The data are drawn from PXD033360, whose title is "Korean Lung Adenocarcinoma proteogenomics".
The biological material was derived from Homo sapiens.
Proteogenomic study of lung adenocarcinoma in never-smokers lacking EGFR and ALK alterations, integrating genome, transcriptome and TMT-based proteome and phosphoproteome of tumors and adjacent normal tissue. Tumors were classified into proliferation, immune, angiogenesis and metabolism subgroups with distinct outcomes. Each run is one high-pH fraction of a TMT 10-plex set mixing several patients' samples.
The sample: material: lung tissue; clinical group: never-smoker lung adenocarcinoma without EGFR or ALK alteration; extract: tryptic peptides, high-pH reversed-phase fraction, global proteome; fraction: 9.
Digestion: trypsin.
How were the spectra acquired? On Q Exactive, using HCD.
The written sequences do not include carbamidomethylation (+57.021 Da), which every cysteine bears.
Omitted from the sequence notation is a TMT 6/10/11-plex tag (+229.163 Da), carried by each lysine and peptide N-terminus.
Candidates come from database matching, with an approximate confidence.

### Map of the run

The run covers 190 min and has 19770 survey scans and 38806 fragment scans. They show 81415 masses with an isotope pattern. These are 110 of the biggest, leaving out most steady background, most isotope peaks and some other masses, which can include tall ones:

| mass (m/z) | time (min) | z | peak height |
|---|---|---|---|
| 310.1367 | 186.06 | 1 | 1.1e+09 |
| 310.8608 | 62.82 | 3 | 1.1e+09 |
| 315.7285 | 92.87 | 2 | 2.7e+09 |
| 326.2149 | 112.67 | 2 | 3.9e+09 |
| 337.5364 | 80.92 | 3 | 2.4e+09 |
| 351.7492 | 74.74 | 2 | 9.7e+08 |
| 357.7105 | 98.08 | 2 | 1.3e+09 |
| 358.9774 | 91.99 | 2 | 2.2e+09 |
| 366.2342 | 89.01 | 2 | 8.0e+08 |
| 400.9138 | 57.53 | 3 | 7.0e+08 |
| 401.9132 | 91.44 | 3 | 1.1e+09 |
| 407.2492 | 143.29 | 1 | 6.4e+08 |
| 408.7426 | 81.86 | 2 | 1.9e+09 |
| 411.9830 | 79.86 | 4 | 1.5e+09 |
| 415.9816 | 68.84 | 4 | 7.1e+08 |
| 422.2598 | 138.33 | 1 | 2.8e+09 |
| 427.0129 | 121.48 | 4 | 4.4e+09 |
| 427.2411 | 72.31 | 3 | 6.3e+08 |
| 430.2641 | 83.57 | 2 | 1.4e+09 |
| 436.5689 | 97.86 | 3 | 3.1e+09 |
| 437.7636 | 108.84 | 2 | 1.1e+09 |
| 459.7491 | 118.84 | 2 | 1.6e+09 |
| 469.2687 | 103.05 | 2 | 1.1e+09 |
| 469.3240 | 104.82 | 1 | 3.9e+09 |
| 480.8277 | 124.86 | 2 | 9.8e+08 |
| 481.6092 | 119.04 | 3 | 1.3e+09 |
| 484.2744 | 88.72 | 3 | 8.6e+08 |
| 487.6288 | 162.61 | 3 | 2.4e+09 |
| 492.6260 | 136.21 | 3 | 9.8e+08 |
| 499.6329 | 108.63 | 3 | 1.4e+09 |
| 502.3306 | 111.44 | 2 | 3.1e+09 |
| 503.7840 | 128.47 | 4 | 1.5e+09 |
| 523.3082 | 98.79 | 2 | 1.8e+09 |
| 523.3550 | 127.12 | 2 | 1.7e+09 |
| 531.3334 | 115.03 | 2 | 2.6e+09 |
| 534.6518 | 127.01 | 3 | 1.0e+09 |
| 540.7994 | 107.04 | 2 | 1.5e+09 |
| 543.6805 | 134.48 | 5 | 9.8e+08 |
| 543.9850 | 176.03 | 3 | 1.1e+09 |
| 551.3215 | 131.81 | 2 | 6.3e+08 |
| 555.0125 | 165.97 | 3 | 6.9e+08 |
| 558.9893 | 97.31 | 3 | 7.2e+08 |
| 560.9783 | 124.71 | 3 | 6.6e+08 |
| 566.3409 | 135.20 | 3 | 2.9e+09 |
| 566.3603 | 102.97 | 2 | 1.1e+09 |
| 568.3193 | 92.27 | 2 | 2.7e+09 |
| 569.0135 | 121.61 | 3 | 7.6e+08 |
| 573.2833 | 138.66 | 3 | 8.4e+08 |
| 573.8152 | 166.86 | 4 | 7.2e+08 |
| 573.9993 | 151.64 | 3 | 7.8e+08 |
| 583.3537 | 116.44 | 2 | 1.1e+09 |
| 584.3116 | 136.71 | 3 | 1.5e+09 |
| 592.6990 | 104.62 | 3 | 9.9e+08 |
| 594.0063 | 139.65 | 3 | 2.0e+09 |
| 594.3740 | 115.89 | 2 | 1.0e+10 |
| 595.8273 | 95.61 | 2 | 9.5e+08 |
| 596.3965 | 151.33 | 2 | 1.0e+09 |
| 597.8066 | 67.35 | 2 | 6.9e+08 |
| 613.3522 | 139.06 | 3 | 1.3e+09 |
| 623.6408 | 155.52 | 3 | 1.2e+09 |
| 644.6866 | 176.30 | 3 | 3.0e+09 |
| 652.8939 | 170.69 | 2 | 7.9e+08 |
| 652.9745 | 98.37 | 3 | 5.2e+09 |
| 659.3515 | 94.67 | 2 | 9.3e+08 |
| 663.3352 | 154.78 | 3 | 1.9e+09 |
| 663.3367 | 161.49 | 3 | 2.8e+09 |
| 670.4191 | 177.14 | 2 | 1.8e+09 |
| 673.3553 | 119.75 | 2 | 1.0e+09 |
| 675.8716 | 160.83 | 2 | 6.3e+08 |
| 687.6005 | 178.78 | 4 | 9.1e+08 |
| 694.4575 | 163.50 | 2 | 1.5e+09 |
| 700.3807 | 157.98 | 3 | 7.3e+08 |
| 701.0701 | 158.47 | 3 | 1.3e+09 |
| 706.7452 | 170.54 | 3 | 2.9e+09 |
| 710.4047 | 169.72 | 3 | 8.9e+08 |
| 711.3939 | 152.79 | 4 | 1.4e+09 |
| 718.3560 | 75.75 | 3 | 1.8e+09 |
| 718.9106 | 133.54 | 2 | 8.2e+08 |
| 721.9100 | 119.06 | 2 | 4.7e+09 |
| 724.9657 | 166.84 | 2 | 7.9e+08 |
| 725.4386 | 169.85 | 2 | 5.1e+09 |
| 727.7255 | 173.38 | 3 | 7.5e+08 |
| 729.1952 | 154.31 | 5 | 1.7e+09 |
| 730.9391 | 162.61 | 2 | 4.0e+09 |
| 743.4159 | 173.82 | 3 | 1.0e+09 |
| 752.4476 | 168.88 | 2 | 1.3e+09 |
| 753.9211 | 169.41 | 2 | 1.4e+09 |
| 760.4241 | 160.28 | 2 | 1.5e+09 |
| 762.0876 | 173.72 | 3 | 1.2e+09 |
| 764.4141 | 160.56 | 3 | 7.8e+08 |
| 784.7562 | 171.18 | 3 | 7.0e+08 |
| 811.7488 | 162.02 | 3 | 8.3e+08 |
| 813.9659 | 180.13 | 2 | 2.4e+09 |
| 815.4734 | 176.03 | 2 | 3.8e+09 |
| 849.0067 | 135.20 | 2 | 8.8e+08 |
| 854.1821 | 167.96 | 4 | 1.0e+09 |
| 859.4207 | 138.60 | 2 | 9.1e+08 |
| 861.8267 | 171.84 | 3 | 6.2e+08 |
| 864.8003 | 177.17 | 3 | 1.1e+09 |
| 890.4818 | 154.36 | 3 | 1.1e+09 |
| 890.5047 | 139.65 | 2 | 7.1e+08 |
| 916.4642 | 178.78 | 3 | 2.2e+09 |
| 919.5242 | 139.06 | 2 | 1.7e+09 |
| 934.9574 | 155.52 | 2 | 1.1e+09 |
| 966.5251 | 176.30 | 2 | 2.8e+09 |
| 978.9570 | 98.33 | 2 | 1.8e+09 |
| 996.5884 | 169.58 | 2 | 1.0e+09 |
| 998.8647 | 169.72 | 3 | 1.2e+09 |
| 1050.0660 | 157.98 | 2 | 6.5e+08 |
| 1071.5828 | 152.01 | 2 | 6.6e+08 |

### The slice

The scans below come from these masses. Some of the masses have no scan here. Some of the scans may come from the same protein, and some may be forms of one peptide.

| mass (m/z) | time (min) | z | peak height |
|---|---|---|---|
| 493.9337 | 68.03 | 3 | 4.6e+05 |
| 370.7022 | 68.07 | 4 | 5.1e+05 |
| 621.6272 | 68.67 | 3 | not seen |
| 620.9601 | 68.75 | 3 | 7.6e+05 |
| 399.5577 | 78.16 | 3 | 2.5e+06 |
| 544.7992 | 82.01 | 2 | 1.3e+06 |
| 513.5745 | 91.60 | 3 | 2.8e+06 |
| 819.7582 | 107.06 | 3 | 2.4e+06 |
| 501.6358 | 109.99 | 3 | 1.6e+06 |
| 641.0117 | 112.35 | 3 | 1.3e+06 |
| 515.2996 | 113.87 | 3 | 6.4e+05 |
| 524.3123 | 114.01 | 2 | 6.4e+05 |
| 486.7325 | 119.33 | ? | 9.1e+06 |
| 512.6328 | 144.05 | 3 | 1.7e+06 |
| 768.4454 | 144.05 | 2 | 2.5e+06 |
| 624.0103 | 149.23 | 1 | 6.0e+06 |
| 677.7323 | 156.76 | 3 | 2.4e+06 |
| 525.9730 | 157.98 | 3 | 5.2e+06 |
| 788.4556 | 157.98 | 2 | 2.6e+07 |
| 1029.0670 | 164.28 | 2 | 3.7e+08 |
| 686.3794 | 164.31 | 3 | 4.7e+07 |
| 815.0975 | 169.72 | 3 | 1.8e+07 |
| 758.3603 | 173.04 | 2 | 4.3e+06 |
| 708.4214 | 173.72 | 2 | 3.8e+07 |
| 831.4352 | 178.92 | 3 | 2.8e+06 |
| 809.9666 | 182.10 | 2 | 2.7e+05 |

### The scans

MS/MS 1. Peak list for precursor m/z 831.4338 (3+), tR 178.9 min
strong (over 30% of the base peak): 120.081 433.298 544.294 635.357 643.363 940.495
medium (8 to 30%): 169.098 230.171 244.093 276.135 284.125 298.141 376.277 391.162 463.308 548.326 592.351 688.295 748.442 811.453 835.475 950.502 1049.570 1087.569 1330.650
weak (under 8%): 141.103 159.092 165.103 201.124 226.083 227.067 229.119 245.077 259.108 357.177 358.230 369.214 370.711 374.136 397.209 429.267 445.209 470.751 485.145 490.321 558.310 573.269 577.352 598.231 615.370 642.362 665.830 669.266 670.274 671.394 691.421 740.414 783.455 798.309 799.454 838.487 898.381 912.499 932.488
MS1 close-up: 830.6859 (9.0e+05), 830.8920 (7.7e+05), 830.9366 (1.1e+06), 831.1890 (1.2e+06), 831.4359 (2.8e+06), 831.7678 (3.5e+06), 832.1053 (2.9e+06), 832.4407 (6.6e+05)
Proposed sequence: QADVPAEFQDLVDSLSDGK 0.99
Protein: Vacuolar protein sorting-associated protein 54 (VPS54, Q9P1Q0)
Peak annotations:
- 376.28: y1
- 433.30: y2
- 548.33: y3
- 635.36: y4
- 748.44: y5
- 835.48: y6
- 950.50: y7
- 1049.57: y8
- 358.23: b1
- 429.27: b2
- 544.29: b3
- 643.36: b4
- 740.41: b5
- 811.45: b6
- 940.50: b7
- 1087.57: b8
- 1330.65: b10
- 932.49: y7-H2O
- 615.37: a4
- 783.46: a6
- 912.50: a7
- 141.10: internal-PA-CO
- 169.10: internal-PA
- 201.12: internal-SL
- 229.12: internal-DL
- 244.09: internal-QD
- 276.14: internal-FQ
- 298.14: internal-PAE
- 357.18: internal-QDL
- 391.16: internal-FQD
- 397.21: internal-VPAE
- 445.21: internal-PAEF
- 573.27: internal-PAEFQ
- 688.30: internal-PAEFQD
- 120.08: F immonium
- 230.17: tag ion

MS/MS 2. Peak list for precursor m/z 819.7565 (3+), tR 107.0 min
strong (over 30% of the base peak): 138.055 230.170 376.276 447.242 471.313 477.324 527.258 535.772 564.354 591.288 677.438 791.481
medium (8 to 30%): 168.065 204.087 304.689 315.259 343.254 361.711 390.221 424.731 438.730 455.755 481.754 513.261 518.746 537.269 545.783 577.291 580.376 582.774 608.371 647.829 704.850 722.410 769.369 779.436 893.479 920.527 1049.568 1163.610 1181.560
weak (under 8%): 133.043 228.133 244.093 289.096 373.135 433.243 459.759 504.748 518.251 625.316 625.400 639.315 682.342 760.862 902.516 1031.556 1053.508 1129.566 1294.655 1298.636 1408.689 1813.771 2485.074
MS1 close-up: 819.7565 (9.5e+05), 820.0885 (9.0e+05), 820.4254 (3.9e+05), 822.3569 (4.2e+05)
Proposed sequence: IQHNGNCQLNEENLSTK 0.99
Protein: Splicing regulatory glutamine/lysine-rich protein 1 (SREK1, Q8WXA9)
Peak annotations:
- 376.28: y1
- 477.32: y2
- 564.35: y3
- 677.44: y4
- 791.48: y5
- 920.53: y6
- 1049.57: y7
- 1163.61: y8
- 343.25: b1
- 471.31: b2
- 608.37: b3
- 304.69: b3++
- 722.41: b4
- 361.71: b4++
- 779.44: b5
- 390.22: b5++
- 893.48: b6
- 447.24: b6++
- 1053.51: b7
- 527.26: b7++
- 1181.56: b8
- 591.29: b8++
- 1294.66: b9
- 647.83: b9++
- 1408.69: b10
- 704.85: b10++
- 769.37: b11++
- 902.52: y6-H2O
- 1031.56: y7-H2O
- 438.73: b6-NH3++
- 518.25: b7-H2O++
- 518.75: b7-NH3++
- 582.77: b8-NH3++
- 639.32: b9-NH3++
- 760.86: b11-NH3++
- 315.26: a1
- 580.38: a3
- 228.13: internal-LN
- 244.09: internal-NE
- 289.10: internal-CQ
- 373.14: internal-NEE
- 133.04: C(cam) immonium
- 230.17: tag ion

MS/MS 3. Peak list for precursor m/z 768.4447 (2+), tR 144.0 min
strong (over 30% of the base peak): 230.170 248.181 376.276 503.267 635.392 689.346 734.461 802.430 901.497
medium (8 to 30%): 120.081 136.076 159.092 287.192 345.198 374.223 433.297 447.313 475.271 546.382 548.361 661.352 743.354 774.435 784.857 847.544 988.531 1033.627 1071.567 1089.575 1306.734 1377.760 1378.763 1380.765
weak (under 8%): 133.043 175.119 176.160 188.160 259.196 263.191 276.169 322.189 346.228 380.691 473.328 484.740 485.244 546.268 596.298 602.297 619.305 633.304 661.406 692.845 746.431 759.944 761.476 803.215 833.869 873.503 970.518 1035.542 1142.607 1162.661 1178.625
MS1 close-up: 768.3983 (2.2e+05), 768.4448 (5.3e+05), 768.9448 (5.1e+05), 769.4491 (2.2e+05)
Proposed sequence: GSEWLVSTAK 0.99
Protein: Nondiscriminating glutamyl-tRNA synthetase EARS2, mitochondrial (EARS2, Q5JPH6)
Peak annotations:
- 376.28: y1
- 447.31: y2
- 548.36: y3
- 635.39: y4
- 734.46: y5
- 847.54: y6
- 1033.63: y7
- 1162.66: y8
- 287.19: b1
- 374.22: b2
- 503.27: b3
- 689.35: b4
- 802.43: b5
- 901.50: b6
- 988.53: b7
- 1089.58: b8
- 970.52: b7-H2O
- 1071.57: b8-H2O
- 1142.61: b9-H2O
- 259.20: a1
- 346.23: a2
- 475.27: a3
- 661.35: a4
- 774.44: a5
- 873.50: a6
- 159.09: W immonium
- 230.17: tag ion

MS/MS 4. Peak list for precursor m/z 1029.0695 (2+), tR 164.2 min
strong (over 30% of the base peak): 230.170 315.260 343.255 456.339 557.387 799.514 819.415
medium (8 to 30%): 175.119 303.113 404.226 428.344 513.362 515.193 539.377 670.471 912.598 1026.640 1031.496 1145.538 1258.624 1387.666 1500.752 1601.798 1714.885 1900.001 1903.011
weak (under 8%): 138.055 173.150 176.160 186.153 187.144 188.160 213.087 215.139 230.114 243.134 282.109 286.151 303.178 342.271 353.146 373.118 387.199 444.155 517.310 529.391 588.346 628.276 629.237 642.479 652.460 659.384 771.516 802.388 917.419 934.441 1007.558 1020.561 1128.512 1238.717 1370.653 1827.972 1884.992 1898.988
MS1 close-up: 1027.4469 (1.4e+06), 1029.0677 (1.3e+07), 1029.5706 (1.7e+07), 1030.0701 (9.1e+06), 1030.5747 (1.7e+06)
Proposed sequence: LITIEINPDCAAITQR 0.99
Protein: Catechol O-methyltransferase (COMT, P21964)
Peak annotations:
- 175.12: y1
- 303.18: y2
- 404.23: y3
- 517.31: y4
- 588.35: y5
- 659.38: y6
- 819.42: y7
- 934.44: y8
- 1031.50: y9
- 1145.54: y10
- 1258.62: y11
- 1387.67: y12
- 1500.75: y13
- 1601.80: y14
- 1714.89: y15
- 343.26: b1
- 456.34: b2
- 557.39: b3
- 670.47: b4
- 799.51: b5
- 912.60: b6
- 1026.64: b7
- 1238.72: b9
- 286.15: y2-NH3
- 387.20: y3-NH3
- 802.39: y7-NH3
- 917.42: y8-NH3
- 1128.51: y10-NH3
- 539.38: b3-H2O
- 652.46: b4-H2O
- 315.26: a1
- 428.34: a2
- 529.39: a3
- 642.48: a4
- 771.52: a5
- 1020.56: p-NH3++
- 187.14: internal-IT-CO
- 213.09: internal-PD
- 215.14: internal-IT
- 230.11: internal-TQ
- 243.13: internal-IE
- 303.11: internal-CAA
- 373.12: internal-PDC
- 444.16: internal-PDCA
- 515.19: internal-PDCAA
- 628.28: internal-PDCAAI
- 230.17: tag ion

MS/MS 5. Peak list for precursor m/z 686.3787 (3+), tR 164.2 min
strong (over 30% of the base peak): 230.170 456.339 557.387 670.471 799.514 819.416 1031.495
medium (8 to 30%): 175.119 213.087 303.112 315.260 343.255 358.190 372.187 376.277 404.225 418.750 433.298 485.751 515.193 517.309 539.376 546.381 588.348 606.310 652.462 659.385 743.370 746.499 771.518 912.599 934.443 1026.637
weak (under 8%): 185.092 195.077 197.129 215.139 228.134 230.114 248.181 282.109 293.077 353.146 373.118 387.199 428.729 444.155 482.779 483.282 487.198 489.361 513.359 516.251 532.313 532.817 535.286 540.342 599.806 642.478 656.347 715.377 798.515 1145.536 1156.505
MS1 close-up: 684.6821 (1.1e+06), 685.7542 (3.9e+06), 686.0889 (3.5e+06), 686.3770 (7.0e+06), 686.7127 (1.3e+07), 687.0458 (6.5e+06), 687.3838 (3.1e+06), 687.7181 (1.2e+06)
The same neutral mass as scan 4, at another charge and at about the same time. Recurring here: scan 4's y3, y4, y5, y6, y7, y8, y9 and y10.
Proposed sequence: LITIEINPDCAAITQR 0.99
Protein: Catechol O-methyltransferase (COMT, P21964)
Peak annotations:
- 175.12: y1
- 404.23: y3
- 517.31: y4
- 588.35: y5
- 659.39: y6
- 819.42: y7
- 934.44: y8
- 1031.50: y9
- 516.25: y9++
- 1145.54: y10
- 343.26: b1
- 456.34: b2
- 557.39: b3
- 670.47: b4
- 799.51: b5
- 912.60: b6
- 1026.64: b7
- 387.20: y3-NH3
- 539.38: b3-H2O
- 652.46: b4-H2O
- 315.26: a1
- 642.48: a4
- 771.52: a5
- 185.09: internal-PD-CO
- 197.13: internal-IT-H2O
- 213.09: internal-PD
- 215.14: internal-IT
- 228.13: internal-IN
- 230.11: internal-TQ
- 303.11: internal-CAA
- 373.12: internal-PDC
- 444.16: internal-PDCA
- 515.19: internal-PDCAA
- 230.17: tag ion
Further peaks fit a co-eluting peptide: DFNHINVELSLLGK, charge 3, m/z 686.40; its peaks: y1 376.28, y2 433.30, y3 546.38, b3 606.31, b4 743.37, y5 746.50

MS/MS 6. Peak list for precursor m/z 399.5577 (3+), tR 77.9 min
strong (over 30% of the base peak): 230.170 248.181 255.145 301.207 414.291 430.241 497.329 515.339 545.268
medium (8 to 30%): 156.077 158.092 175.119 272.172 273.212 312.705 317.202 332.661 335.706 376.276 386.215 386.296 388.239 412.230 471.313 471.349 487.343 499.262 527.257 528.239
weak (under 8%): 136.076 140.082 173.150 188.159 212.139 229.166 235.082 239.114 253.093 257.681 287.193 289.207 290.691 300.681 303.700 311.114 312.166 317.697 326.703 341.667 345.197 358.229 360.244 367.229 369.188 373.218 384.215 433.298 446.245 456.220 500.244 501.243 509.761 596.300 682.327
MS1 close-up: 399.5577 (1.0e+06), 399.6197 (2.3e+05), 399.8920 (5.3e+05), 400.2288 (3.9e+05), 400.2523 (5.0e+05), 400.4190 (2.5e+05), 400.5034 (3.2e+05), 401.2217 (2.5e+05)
Proposed sequence: ALTHN[+0.9840]GTPR 0.99
Protein: Ras-related GTP-binding protein C (RRAGC, Q9HB90)
Peak annotations:
- 175.12: y1
- 272.17: y2
- 373.22: y3
- 430.24: y4
- 545.27: y5
- 682.33: y6
- 341.67: y6++
- 301.21: b1
- 414.29: b2
- 515.34: b3
- 326.70: b4++
- 384.22: b5++
- 158.09: y1-NH3
- 255.15: y2-NH3
- 412.23: y4-H2O
- 527.26: y5-H2O
- 528.24: y5-NH3
- 332.66: y6-H2O++
- 497.33: b3-H2O
- 317.70: b4-H2O++
- 273.21: a1
- 386.30: a2
- 487.34: a3
- 239.11: internal-TH
- 253.09: internal-HN[+0.9840]
- 230.17: tag ion

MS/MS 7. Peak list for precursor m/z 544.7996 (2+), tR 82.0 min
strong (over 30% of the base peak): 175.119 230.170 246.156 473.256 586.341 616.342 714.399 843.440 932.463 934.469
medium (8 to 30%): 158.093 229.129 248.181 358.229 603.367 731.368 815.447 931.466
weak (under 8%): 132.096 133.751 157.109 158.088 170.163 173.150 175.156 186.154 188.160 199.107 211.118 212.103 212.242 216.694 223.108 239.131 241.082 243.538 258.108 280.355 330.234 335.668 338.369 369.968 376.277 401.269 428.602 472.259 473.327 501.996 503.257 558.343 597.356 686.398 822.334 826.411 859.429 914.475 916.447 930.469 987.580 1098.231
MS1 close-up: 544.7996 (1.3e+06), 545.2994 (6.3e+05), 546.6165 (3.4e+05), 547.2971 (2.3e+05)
Proposed sequence: QDLQEAR 0.99
Protein: Merlin (NF2, P35240)
Peak annotations:
- 175.12: y1
- 246.16: y2
- 503.26: y4
- 616.34: y5
- 731.37: y6
- 358.23: b1
- 473.26: b2
- 586.34: b3
- 714.40: b4
- 843.44: b5
- 914.48: b6
- 157.11: y1-H2O
- 158.09: y1-NH3
- 229.13: y2-NH3
- 826.41: b5-NH3
- 330.23: a1
- 558.34: a3
- 815.45: a5
- 258.11: internal-QE
- 230.17: tag ion

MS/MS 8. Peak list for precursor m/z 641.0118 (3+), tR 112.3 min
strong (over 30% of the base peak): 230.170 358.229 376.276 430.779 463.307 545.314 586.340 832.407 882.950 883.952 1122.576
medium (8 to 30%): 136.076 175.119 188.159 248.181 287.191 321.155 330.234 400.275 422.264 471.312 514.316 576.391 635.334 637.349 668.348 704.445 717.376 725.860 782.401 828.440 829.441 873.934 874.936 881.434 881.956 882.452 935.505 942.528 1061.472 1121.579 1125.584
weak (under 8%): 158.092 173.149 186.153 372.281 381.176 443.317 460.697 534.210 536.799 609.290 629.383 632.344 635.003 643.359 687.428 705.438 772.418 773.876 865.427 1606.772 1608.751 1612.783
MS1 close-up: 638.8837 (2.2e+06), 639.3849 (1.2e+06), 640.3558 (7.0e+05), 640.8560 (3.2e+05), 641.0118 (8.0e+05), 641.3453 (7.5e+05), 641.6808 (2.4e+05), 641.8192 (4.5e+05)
Proposed sequence: QIDMDNDRQLSK 0.99
Protein: Peptidyl-prolyl cis-trans isomerase FKBP7 (FKBP7, Q9Y680)
Peak annotations:
- 376.28: y1
- 463.31: y2
- 576.39: y3
- 704.45: y4
- 430.78: y5++
- 545.31: y7++
- 668.35: y9++
- 725.86: y10++
- 782.40: y11++
- 358.23: b1
- 471.31: b2
- 586.34: b3
- 717.38: b4
- 832.41: b5
- 1061.47: b7
- 609.29: b8++
- 687.43: y4-NH3
- 422.26: y5-NH3++
- 536.80: y7-NH3++
- 330.23: a1
- 443.32: a2
- 635.00: p-H2O+++
- 635.33: p-NH3+++
- 230.17: tag ion

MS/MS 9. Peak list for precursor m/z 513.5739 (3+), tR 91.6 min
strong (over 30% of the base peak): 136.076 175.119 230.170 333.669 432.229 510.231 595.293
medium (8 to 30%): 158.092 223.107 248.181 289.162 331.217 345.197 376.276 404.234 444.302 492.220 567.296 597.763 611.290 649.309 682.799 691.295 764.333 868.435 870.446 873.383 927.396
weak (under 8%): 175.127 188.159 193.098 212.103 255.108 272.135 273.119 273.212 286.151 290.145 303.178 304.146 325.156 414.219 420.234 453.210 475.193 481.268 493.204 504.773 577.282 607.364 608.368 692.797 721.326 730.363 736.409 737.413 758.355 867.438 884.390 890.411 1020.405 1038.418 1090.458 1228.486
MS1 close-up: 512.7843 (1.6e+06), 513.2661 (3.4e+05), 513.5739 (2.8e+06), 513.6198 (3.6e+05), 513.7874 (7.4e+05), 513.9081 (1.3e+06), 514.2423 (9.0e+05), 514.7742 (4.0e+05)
Proposed sequence: DSYYDRGYDR 0.99
Protein: Transformer-2 protein homolog alpha (TRA2A, Q13595)
Peak annotations:
- 175.12: y1
- 290.15: y2
- 453.21: y3
- 510.23: y4
- 333.67: y5++
- 597.76: y9++
- 345.20: b1
- 432.23: b2
- 595.29: b3
- 758.36: b4
- 873.38: b5
- 682.80: b9++
- 158.09: y1-NH3
- 272.14: y2-H2O
- 273.12: y2-NH3
- 492.22: y4-H2O
- 493.20: y4-NH3
- 649.31: y5-NH3
- 325.16: y5-NH3++
- 764.33: y6-NH3
- 927.40: y7-NH3
- 1090.46: y8-NH3
- 414.22: b2-H2O
- 577.28: b3-H2O
- 404.23: a2
- 567.30: a3
- 730.36: a4
- 136.08: Y immonium
- 230.17: tag ion

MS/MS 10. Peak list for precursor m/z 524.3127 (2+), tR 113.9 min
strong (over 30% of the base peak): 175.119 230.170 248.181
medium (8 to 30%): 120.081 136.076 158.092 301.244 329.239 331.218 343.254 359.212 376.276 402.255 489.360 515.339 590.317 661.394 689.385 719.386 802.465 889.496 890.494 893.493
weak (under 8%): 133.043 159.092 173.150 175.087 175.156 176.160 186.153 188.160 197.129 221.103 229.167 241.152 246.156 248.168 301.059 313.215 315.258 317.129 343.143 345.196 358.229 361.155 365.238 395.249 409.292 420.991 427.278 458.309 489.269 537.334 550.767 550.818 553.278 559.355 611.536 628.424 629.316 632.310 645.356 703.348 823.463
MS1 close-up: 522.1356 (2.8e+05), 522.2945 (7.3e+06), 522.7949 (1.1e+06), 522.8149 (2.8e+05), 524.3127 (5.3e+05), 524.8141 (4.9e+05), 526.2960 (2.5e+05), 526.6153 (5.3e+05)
Proposed sequence: VCTVLAR 0.99
Protein: General transcription factor IIH subunit 2-like protein (GTF2H2C, Q6P1K8) (or a close relative)
Peak annotations:
- 175.12: y1
- 246.16: y2
- 458.31: y4
- 559.36: y5
- 719.39: y6
- 329.24: b1
- 489.27: b2
- 590.32: b3
- 689.39: b4
- 802.47: b5
- 158.09: y1-NH3
- 301.24: a1
- 661.39: a4
- 343.14: internal-CTV-H2O
- 361.16: internal-CTV
- 133.04: C(cam) immonium
- 230.17: tag ion

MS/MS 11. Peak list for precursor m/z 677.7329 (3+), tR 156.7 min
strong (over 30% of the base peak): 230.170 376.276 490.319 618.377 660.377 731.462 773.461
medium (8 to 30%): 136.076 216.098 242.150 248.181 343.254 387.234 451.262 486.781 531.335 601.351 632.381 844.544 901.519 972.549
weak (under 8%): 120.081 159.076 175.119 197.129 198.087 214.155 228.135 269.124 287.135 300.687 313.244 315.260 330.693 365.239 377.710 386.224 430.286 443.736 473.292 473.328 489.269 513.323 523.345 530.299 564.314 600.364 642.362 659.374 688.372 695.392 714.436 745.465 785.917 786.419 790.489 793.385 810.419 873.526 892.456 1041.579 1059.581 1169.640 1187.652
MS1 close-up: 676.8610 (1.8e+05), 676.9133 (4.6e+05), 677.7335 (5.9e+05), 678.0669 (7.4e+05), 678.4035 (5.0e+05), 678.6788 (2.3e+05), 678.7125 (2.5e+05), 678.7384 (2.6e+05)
Proposed sequence: LSTELQASQILQNK 0.99
Protein: Protein FAM98B (FAM98B, Q52LJ0)
Peak annotations:
- 376.28: y1
- 490.32: y2
- 618.38: y3
- 731.46: y4
- 844.54: y5
- 343.25: b1
- 430.29: b2
- 531.34: b3
- 660.38: b4
- 773.46: b5
- 901.52: b6
- 972.55: b7
- 1059.58: b8
- 1187.65: b9
- 473.29: y2-NH3
- 600.36: y3-H2O
- 601.35: y3-NH3
- 714.44: y4-NH3
- 513.32: b3-H2O
- 642.36: b4-H2O
- 1041.58: b8-H2O
- 1169.64: b9-H2O
- 315.26: a1
- 632.38: a4
- 745.47: a5
- 873.53: a6
- 159.08: internal-AS
- 198.09: internal-SQ-H2O
- 214.16: internal-LQ-CO
- 216.10: internal-SQ
- 242.15: internal-LQ
- 269.12: internal-QAS-H2O
- 287.14: internal-QAS
- 230.17: tag ion

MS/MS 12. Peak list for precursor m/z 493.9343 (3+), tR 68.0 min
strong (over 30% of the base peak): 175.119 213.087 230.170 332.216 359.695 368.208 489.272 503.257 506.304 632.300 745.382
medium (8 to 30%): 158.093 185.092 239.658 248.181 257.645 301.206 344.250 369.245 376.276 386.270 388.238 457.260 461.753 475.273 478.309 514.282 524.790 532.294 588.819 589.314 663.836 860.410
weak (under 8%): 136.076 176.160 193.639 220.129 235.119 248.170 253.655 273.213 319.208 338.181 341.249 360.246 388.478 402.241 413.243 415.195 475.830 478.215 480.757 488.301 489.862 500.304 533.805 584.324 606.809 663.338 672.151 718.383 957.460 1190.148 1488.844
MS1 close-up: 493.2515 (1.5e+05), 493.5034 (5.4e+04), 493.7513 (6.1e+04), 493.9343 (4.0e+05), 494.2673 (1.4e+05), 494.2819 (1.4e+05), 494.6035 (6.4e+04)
Proposed sequence: RHPDIEAQER 0.99
Protein: Lanosterol synthase (LSS, P48449)
Peak annotations:
- 175.12: y1
- 503.26: y4
- 632.30: y5
- 745.38: y6
- 860.41: y7
- 957.46: y8
- 386.27: b1
- 193.64: b1++
- 368.21: b4++
- 489.27: b6++
- 524.79: b7++
- 588.82: b8++
- 158.09: y1-NH3
- 415.20: y3-NH3
- 506.30: b2-NH3
- 253.66: b2-NH3++
- 718.38: b4-NH3
- 359.70: b4-NH3++
- 480.76: b6-NH3++
- 185.09: internal-PD-CO
- 213.09: internal-PD
- 235.12: internal-HP
- 230.17: tag ion

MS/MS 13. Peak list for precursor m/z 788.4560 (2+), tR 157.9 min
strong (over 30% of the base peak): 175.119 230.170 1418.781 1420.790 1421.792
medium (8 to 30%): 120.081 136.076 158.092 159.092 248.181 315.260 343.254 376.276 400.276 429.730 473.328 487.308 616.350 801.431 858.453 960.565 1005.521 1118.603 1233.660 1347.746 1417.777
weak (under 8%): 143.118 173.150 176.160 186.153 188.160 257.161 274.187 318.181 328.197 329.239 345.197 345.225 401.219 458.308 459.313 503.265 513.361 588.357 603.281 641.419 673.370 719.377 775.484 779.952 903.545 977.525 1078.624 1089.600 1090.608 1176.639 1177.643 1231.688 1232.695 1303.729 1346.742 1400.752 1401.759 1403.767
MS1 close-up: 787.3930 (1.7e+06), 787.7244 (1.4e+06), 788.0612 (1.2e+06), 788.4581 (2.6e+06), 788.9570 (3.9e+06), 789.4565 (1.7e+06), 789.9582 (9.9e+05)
Proposed sequence: IGSEGQGFLIAVR 0.99
Protein: Isobutyryl-CoA dehydrogenase, mitochondrial (ACAD8, Q9UKU7)
Peak annotations:
- 175.12: y1
- 274.19: y2
- 345.23: y3
- 458.31: y4
- 775.48: y7
- 903.55: y8
- 960.57: y9
- 1089.60: y10
- 1176.64: y11
- 1233.66: y12
- 343.25: b1
- 400.28: b2
- 487.31: b3
- 616.35: b4
- 673.37: b5
- 801.43: b6
- 858.45: b7
- 1005.52: b8
- 1118.60: b9
- 1231.69: b10
- 158.09: y1-NH3
- 257.16: y2-NH3
- 328.20: y3-NH3
- 315.26: a1
- 459.31: a3
- 588.36: a4
- 977.53: a8
- 1090.61: a9
- 318.18: internal-GFL
- 120.08: F immonium
- 230.17: tag ion
- 1177.64: y11 iso1
- 1232.70: b10 iso1

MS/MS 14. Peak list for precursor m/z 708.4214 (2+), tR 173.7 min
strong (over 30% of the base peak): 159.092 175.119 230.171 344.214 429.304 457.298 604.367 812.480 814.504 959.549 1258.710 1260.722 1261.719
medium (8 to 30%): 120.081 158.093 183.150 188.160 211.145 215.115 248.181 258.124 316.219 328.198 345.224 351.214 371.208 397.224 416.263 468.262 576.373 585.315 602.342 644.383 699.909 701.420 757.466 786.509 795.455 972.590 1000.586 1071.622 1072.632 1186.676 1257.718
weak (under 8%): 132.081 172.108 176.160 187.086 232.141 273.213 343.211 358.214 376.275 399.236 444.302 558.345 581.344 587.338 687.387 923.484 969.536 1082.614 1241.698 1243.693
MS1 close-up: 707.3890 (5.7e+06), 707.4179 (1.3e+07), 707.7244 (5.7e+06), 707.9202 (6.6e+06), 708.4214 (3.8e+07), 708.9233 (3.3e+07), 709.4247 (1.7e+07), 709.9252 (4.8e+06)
Proposed sequence: NIFPIWALGR 0.99
Protein: Lanosterol synthase (LSS, P48449)
Peak annotations:
- 175.12: y1
- 232.14: y2
- 345.22: y3
- 416.26: y4
- 602.34: y5
- 358.21: y6++
- 812.48: y7
- 959.55: y8
- 1072.63: y9
- 344.21: b1
- 457.30: b2
- 604.37: b3
- 701.42: b4
- 814.50: b5
- 1000.59: b6
- 1071.62: b7
- 158.09: y1-NH3
- 215.12: y2-NH3
- 328.20: y3-NH3
- 399.24: y4-NH3
- 585.32: y5-NH3
- 795.46: y7-NH3
- 587.34: b3-NH3
- 316.22: a1
- 429.30: a2
- 576.37: a3
- 786.51: a5
- 972.59: a6
- 699.91: p-NH3++
- 183.15: internal-PI-CO
- 211.15: internal-PI
- 258.12: internal-WA
- 371.21: internal-IWA
- 397.22: internal-PIW
- 468.26: internal-PIWA
- 581.34: internal-PIWAL
- 120.08: F immonium
- 159.09: W immonium
- 230.17: tag ion

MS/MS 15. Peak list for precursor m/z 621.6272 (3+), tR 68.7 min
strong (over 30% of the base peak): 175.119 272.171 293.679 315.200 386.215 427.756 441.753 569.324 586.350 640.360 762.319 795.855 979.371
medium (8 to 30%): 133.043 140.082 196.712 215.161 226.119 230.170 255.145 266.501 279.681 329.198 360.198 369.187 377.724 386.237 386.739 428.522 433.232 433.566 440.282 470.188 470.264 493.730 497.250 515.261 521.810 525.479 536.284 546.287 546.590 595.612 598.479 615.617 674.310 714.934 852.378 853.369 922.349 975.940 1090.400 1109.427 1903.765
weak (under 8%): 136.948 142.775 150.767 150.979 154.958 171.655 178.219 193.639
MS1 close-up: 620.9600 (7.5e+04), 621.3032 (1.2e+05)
Proposed sequence: RAEAPQGCSCENPR selected as M+2 0.99
Protein: Kelch domain-containing protein 7A (KLHDC7A, Q5VTJ3)
Peak annotations:
- 175.12: y1
- 272.17: y2
- 386.22: y3
- 515.26: y4
- 762.32: y6
- 922.35: y7
- 979.37: y8
- 193.64: b1++
- 586.35: b3
- 293.68: b3++
- 329.20: b4++
- 377.72: b5++
- 441.75: b6++
- 470.26: b7++
- 255.15: y2-NH3
- 369.19: y3-NH3
- 497.25: y4-H2O
- 1090.40: y9-NH3
- 440.28: b2-NH3
- 569.32: b3-NH3
- 640.36: b4-NH3
- 226.12: internal-PQ
- 133.04: C(cam) immonium
- 230.17: tag ion

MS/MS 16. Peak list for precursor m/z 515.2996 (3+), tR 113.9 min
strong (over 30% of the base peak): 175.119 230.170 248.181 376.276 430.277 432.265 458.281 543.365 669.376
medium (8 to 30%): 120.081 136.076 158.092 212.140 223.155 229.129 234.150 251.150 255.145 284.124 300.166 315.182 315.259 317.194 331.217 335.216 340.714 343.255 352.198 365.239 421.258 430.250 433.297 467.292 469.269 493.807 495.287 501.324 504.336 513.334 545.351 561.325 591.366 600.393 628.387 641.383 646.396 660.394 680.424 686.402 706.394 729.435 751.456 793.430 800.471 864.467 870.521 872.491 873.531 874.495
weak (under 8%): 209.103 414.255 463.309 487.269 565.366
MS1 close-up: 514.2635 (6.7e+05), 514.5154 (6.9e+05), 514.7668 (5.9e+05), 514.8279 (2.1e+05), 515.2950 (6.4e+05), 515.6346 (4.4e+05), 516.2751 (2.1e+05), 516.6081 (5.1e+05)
Proposed sequence: TTITM[+15.9949]AHLLAAR 0.99
Protein: Protein FAM98B (FAM98B, Q52LJ0)
Peak annotations:
- 175.12: y1
- 317.19: y3
- 430.28: y4
- 543.37: y5
- 680.42: y6
- 340.71: y6++
- 751.46: y7
- 331.22: b1
- 432.27: b2
- 545.35: b3
- 646.40: b4
- 793.43: b5
- 864.47: b6
- 158.09: y1-NH3
- 229.13: y2-NH3
- 300.17: y3-NH3
- 414.26: b2-H2O
- 628.39: b4-H2O
- 729.44: b5-CH4SO
- 800.47: b6-CH4SO
- 230.17: tag ion

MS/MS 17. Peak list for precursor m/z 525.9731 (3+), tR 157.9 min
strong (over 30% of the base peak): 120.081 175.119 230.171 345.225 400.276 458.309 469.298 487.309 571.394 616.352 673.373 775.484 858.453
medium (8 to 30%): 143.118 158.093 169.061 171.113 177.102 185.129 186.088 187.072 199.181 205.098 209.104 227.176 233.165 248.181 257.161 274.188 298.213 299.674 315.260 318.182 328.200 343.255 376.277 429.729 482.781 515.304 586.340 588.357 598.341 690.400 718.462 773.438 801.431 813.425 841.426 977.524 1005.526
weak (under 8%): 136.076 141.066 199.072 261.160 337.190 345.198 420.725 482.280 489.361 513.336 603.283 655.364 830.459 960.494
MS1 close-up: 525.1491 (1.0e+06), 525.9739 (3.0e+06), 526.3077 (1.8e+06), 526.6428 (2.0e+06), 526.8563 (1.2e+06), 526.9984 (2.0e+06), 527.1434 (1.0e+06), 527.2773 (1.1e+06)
Same neutral mass as scan 13, in a different charge state and at about the same time. Shared peaks include scan 13's b6, b7, b8, y1, y2, y3, y4 and y7.
Proposed sequence: IGSEGQGFLIAVR 0.99
Protein: Isobutyryl-CoA dehydrogenase, mitochondrial (ACAD8, Q9UKU7)
Peak annotations:
- 175.12: y1
- 274.19: y2
- 345.23: y3
- 458.31: y4
- 571.39: y5
- 718.46: y6
- 775.48: y7
- 343.26: b1
- 400.28: b2
- 487.31: b3
- 616.35: b4
- 673.37: b5
- 801.43: b6
- 858.45: b7
- 1005.53: b8
- 158.09: y1-NH3
- 257.16: y2-NH3
- 328.20: y3-NH3
- 469.30: b3-H2O
- 598.34: b4-H2O
- 655.36: b5-H2O
- 841.43: b7-NH3
- 315.26: a1
- 588.36: a4
- 773.44: a6
- 830.46: a7
- 977.52: a8
- 143.12: internal-AV-CO
- 169.06: internal-EG-H2O
- 171.11: internal-AV
- 177.10: internal-GF-CO
- 185.13: internal-IA
- 186.09: internal-GQ
- 187.07: internal-EG
- 199.18: internal-LI-CO
- 205.10: internal-GF
- 227.18: internal-LI
- 233.17: internal-FL-CO
- 261.16: internal-FL
- 298.21: internal-LIA
- 318.18: internal-GFL
- 120.08: F immonium
- 230.17: tag ion

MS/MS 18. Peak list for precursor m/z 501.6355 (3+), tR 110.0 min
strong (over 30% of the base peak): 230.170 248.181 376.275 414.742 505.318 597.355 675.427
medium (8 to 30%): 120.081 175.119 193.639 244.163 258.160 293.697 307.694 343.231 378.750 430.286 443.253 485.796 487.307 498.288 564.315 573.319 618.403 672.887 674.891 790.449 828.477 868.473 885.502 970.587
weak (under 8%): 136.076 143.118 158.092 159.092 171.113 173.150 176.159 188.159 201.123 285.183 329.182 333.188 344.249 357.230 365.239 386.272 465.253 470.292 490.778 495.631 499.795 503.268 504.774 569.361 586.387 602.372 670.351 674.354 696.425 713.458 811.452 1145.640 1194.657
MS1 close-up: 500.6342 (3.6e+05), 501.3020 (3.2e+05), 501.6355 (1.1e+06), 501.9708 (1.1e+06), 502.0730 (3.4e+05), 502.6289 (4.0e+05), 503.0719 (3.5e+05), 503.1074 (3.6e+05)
Proposed sequence: REVVDGLEK 0.99
Protein: Catechol O-methyltransferase (COMT, P21964)
Peak annotations:
- 376.28: y1
- 505.32: y2
- 618.40: y3
- 675.43: y4
- 790.45: y5
- 386.27: b1
- 193.64: b1++
- 258.16: b2++
- 307.69: b3++
- 713.46: b4
- 357.23: b4++
- 828.48: b5
- 414.74: b5++
- 885.50: b6
- 443.25: b6++
- 499.80: b7++
- 564.32: b8++
- 487.31: y2-H2O
- 485.80: y7-H2O++
- 498.29: b2-NH3
- 597.36: b3-NH3
- 696.43: b4-NH3
- 811.45: b5-NH3
- 868.47: b6-NH3
- 586.39: a3
- 495.63: p-H2O+++
- 143.12: internal-GL-CO
- 171.11: internal-GL
- 230.17: tag ion

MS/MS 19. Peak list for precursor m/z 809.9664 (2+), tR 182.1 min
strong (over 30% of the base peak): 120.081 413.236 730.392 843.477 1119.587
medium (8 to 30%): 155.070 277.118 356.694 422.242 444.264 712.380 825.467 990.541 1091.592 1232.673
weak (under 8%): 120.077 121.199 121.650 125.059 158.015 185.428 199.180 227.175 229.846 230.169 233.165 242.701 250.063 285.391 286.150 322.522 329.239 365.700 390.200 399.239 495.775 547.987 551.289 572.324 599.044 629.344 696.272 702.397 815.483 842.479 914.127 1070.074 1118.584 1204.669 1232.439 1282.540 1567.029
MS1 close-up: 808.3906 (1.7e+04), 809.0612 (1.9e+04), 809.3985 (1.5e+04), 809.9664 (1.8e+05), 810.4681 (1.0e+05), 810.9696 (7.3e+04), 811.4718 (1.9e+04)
Proposed sequence: VDQGTLFELILAA 0.99
Protein: S-phase kinase-associated protein 1 (SKP1, P63208)
Peak annotations:
- 329.24: b1
- 444.26: b2
- 572.32: b3
- 629.34: b4
- 730.39: b5
- 843.48: b6
- 990.54: b7
- 1119.59: b8
- 1232.67: b9
- 712.38: b5-H2O
- 825.47: b6-H2O
- 702.40: a5
- 815.48: a6
- 1091.59: a8
- 1204.67: a9
- 199.18: internal-LI-CO
- 227.18: internal-LI
- 277.12: internal-FE
- 390.20: internal-LFE
- 120.08: F immonium
- 230.17: tag ion

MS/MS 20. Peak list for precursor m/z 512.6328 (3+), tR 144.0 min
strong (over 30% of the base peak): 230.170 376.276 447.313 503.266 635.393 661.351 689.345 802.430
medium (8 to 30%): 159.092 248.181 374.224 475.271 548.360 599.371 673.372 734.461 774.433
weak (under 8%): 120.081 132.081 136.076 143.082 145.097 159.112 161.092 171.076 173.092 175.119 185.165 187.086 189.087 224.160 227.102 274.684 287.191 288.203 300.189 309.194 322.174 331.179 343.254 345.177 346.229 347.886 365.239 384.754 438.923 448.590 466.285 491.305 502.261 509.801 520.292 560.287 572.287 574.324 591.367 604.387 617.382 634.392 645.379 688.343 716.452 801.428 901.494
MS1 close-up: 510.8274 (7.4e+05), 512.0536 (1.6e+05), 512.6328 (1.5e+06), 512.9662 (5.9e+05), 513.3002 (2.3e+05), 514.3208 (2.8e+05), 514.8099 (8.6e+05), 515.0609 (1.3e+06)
The same neutral mass as scan 3, at another charge and at about the same time. Shared peaks include scan 3's b4, b5, b6, y1, y2, y3, y4 and y5.
Proposed sequence: GSEWLVSTAK 0.99
Protein: Nondiscriminating glutamyl-tRNA synthetase EARS2, mitochondrial (EARS2, Q5JPH6)
Peak annotations:
- 376.28: y1
- 447.31: y2
- 224.16: y2++
- 548.36: y3
- 274.68: y3++
- 635.39: y4
- 734.46: y5
- 287.19: b1
- 374.22: b2
- 503.27: b3
- 689.35: b4
- 802.43: b5
- 901.49: b6
- 617.38: y4-H2O
- 309.19: y4-H2O++
- 716.45: y5-H2O
- 346.23: a2
- 475.27: a3
- 661.35: a4
- 774.43: a5
- 145.10: internal-TA-CO
- 161.09: internal-ST-CO
- 171.08: internal-ST-H2O
- 173.09: internal-TA
- 189.09: internal-ST
- 300.19: internal-LVS
- 159.09: W immonium
- 230.17: tag ion

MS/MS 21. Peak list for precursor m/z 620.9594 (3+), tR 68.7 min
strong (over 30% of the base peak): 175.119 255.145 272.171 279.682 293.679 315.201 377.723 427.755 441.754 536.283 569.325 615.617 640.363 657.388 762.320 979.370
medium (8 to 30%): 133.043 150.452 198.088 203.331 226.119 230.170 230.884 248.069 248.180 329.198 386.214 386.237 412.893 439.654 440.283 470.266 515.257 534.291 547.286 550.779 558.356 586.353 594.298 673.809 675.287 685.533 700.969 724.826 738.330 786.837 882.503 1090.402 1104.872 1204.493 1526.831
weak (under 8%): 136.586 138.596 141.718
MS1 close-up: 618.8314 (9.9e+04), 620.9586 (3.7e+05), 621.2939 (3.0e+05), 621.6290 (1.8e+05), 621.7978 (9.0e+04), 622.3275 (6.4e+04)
Proposed sequence: RAEAPQGCSCENPR 0.99
Protein: Kelch domain-containing protein 7A (KLHDC7A, Q5VTJ3)
Peak annotations:
- 175.12: y1
- 272.17: y2
- 386.21: y3
- 515.26: y4
- 675.29: y5
- 762.32: y6
- 979.37: y8
- 1204.49: y10
- 586.35: b3
- 293.68: b3++
- 657.39: b4
- 329.20: b4++
- 377.72: b5++
- 882.50: b6
- 441.75: b6++
- 470.27: b7++
- 673.81: b10++
- 738.33: b11++
- 255.15: y2-NH3
- 1090.40: y9-NH3
- 440.28: b2-NH3
- 569.33: b3-NH3
- 640.36: b4-NH3
- 786.84: b12-NH3++
- 558.36: a3
- 226.12: internal-PQ
- 248.07: internal-CS
- 133.04: C(cam) immonium
- 230.17: tag ion

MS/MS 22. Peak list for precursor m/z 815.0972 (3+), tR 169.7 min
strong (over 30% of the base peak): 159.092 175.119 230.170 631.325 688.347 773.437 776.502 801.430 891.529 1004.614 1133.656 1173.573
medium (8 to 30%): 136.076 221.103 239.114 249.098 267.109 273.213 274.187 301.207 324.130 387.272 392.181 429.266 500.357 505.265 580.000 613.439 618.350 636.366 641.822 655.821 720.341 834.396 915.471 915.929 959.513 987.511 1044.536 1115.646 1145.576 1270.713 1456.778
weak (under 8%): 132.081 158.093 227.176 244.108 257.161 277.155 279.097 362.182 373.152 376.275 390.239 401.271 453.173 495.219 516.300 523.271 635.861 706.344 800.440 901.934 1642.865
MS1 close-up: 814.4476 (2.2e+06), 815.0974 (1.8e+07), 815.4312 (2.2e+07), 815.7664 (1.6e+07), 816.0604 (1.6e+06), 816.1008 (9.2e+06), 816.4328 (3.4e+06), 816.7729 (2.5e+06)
Proposed sequence: AQSDGIWGEHEIDYILLVR 0.99
Protein: Isopentenyl-diphosphate Delta-isomerase 1 (IDI1, Q13907)
Peak annotations:
- 175.12: y1
- 274.19: y2
- 387.27: y3
- 500.36: y4
- 613.44: y5
- 776.50: y6
- 891.53: y7
- 1004.61: y8
- 1133.66: y9
- 1270.71: y10
- 635.86: y10++
- 1456.78: y12
- 1642.87: y13
- 301.21: b1
- 429.27: b2
- 516.30: b3
- 631.33: b4
- 688.35: b5
- 801.43: b6
- 987.51: b7
- 1044.54: b8
- 1173.57: b9
- 655.82: b10++
- 720.34: b11++
- 834.40: b13++
- 915.93: b14++
- 158.09: y1-NH3
- 257.16: y2-NH3
- 1115.65: y9-H2O
- 273.21: a1
- 401.27: a2
- 773.44: a6
- 959.51: a7
- 1145.58: a9
- 227.18: internal-IL
- 239.11: internal-EH-CO
- 244.11: internal-WG
- 249.10: internal-EH-H2O
- 267.11: internal-EH
- 277.16: internal-YI
- 279.10: internal-DY
- 324.13: internal-GEH
- 373.15: internal-WGE
- 390.24: internal-YIL
- 392.18: internal-IDY
- 453.17: internal-GEHE
- 495.22: internal-HEID
- 505.27: internal-IDYI
- 136.08: Y immonium
- 159.09: W immonium
- 230.17: tag ion
- 636.37: y10++ iso1

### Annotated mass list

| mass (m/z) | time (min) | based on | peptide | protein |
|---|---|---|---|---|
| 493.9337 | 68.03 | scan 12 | RHPDIEAQER | LSS |
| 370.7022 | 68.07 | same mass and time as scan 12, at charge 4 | RHPDIEAQER | LSS |
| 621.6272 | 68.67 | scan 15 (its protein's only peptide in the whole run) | RAEAPQGCSCENPR selected as M+2 | KLHDC7A (rests on one peptide) |
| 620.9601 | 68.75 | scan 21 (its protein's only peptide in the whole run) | RAEAPQGCSCENPR | KLHDC7A (rests on one peptide) |
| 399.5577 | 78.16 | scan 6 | ALTHN[+0.9840]GTPR | RRAGC |
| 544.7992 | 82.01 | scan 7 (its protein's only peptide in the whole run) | QDLQEAR | NF2 (rests on one peptide) |
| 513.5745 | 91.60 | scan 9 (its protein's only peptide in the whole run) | DSYYDRGYDR | TRA2A (rests on one peptide) |
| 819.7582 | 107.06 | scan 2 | IQHNGNCQLNEENLSTK | SREK1 |
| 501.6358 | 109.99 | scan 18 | REVVDGLEK | COMT |
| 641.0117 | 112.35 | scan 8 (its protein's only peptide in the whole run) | QIDMDNDRQLSK | FKBP7 (rests on one peptide) |
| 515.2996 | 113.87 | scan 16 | TTITM[+15.9949]AHLLAAR | FAM98B |
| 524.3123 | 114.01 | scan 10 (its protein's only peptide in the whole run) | VCTVLAR | GTF2H2C (or a close relative) (rests on one peptide) |
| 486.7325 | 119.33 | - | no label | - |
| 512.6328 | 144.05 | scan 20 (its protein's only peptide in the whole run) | GSEWLVSTAK | EARS2 (rests on one peptide) |
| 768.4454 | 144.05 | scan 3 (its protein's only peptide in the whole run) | GSEWLVSTAK | EARS2 (rests on one peptide) |
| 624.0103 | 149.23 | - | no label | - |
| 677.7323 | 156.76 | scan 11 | LSTELQASQILQNK | FAM98B |
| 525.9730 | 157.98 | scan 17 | IGSEGQGFLIAVR | ACAD8 |
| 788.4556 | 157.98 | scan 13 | IGSEGQGFLIAVR | ACAD8 |
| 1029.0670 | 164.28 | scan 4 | LITIEINPDCAAITQR | COMT |
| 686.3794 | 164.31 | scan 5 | LITIEINPDCAAITQR | COMT |
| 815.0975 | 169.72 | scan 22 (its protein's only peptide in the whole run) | AQSDGIWGEHEIDYILLVR | IDI1 (rests on one peptide) |
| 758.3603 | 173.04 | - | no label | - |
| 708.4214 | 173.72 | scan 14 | NIFPIWALGR | LSS |
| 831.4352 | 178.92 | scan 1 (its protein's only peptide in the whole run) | QADVPAEFQDLVDSLSDGK | VPS54 (rests on one peptide) |
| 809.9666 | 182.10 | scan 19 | VDQGTLFELILAA | SKP1 |

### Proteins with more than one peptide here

- Scans 4, 5 and 18: 2 peptides of Catechol O-methyltransferase (COMT, P21964). These scans cover residues 136-151 and 251-259 of its 271 residues.
- Scans 11 and 16: 2 peptides of Protein FAM98B (FAM98B, Q52LJ0). These scans cover residues 120-133 and 264-275 of its 433 residues.
- Scans 12 and 14: 2 peptides of Lanosterol synthase (LSS, P48449). These scans cover residues 663-672 and 709-718 of its 732 residues.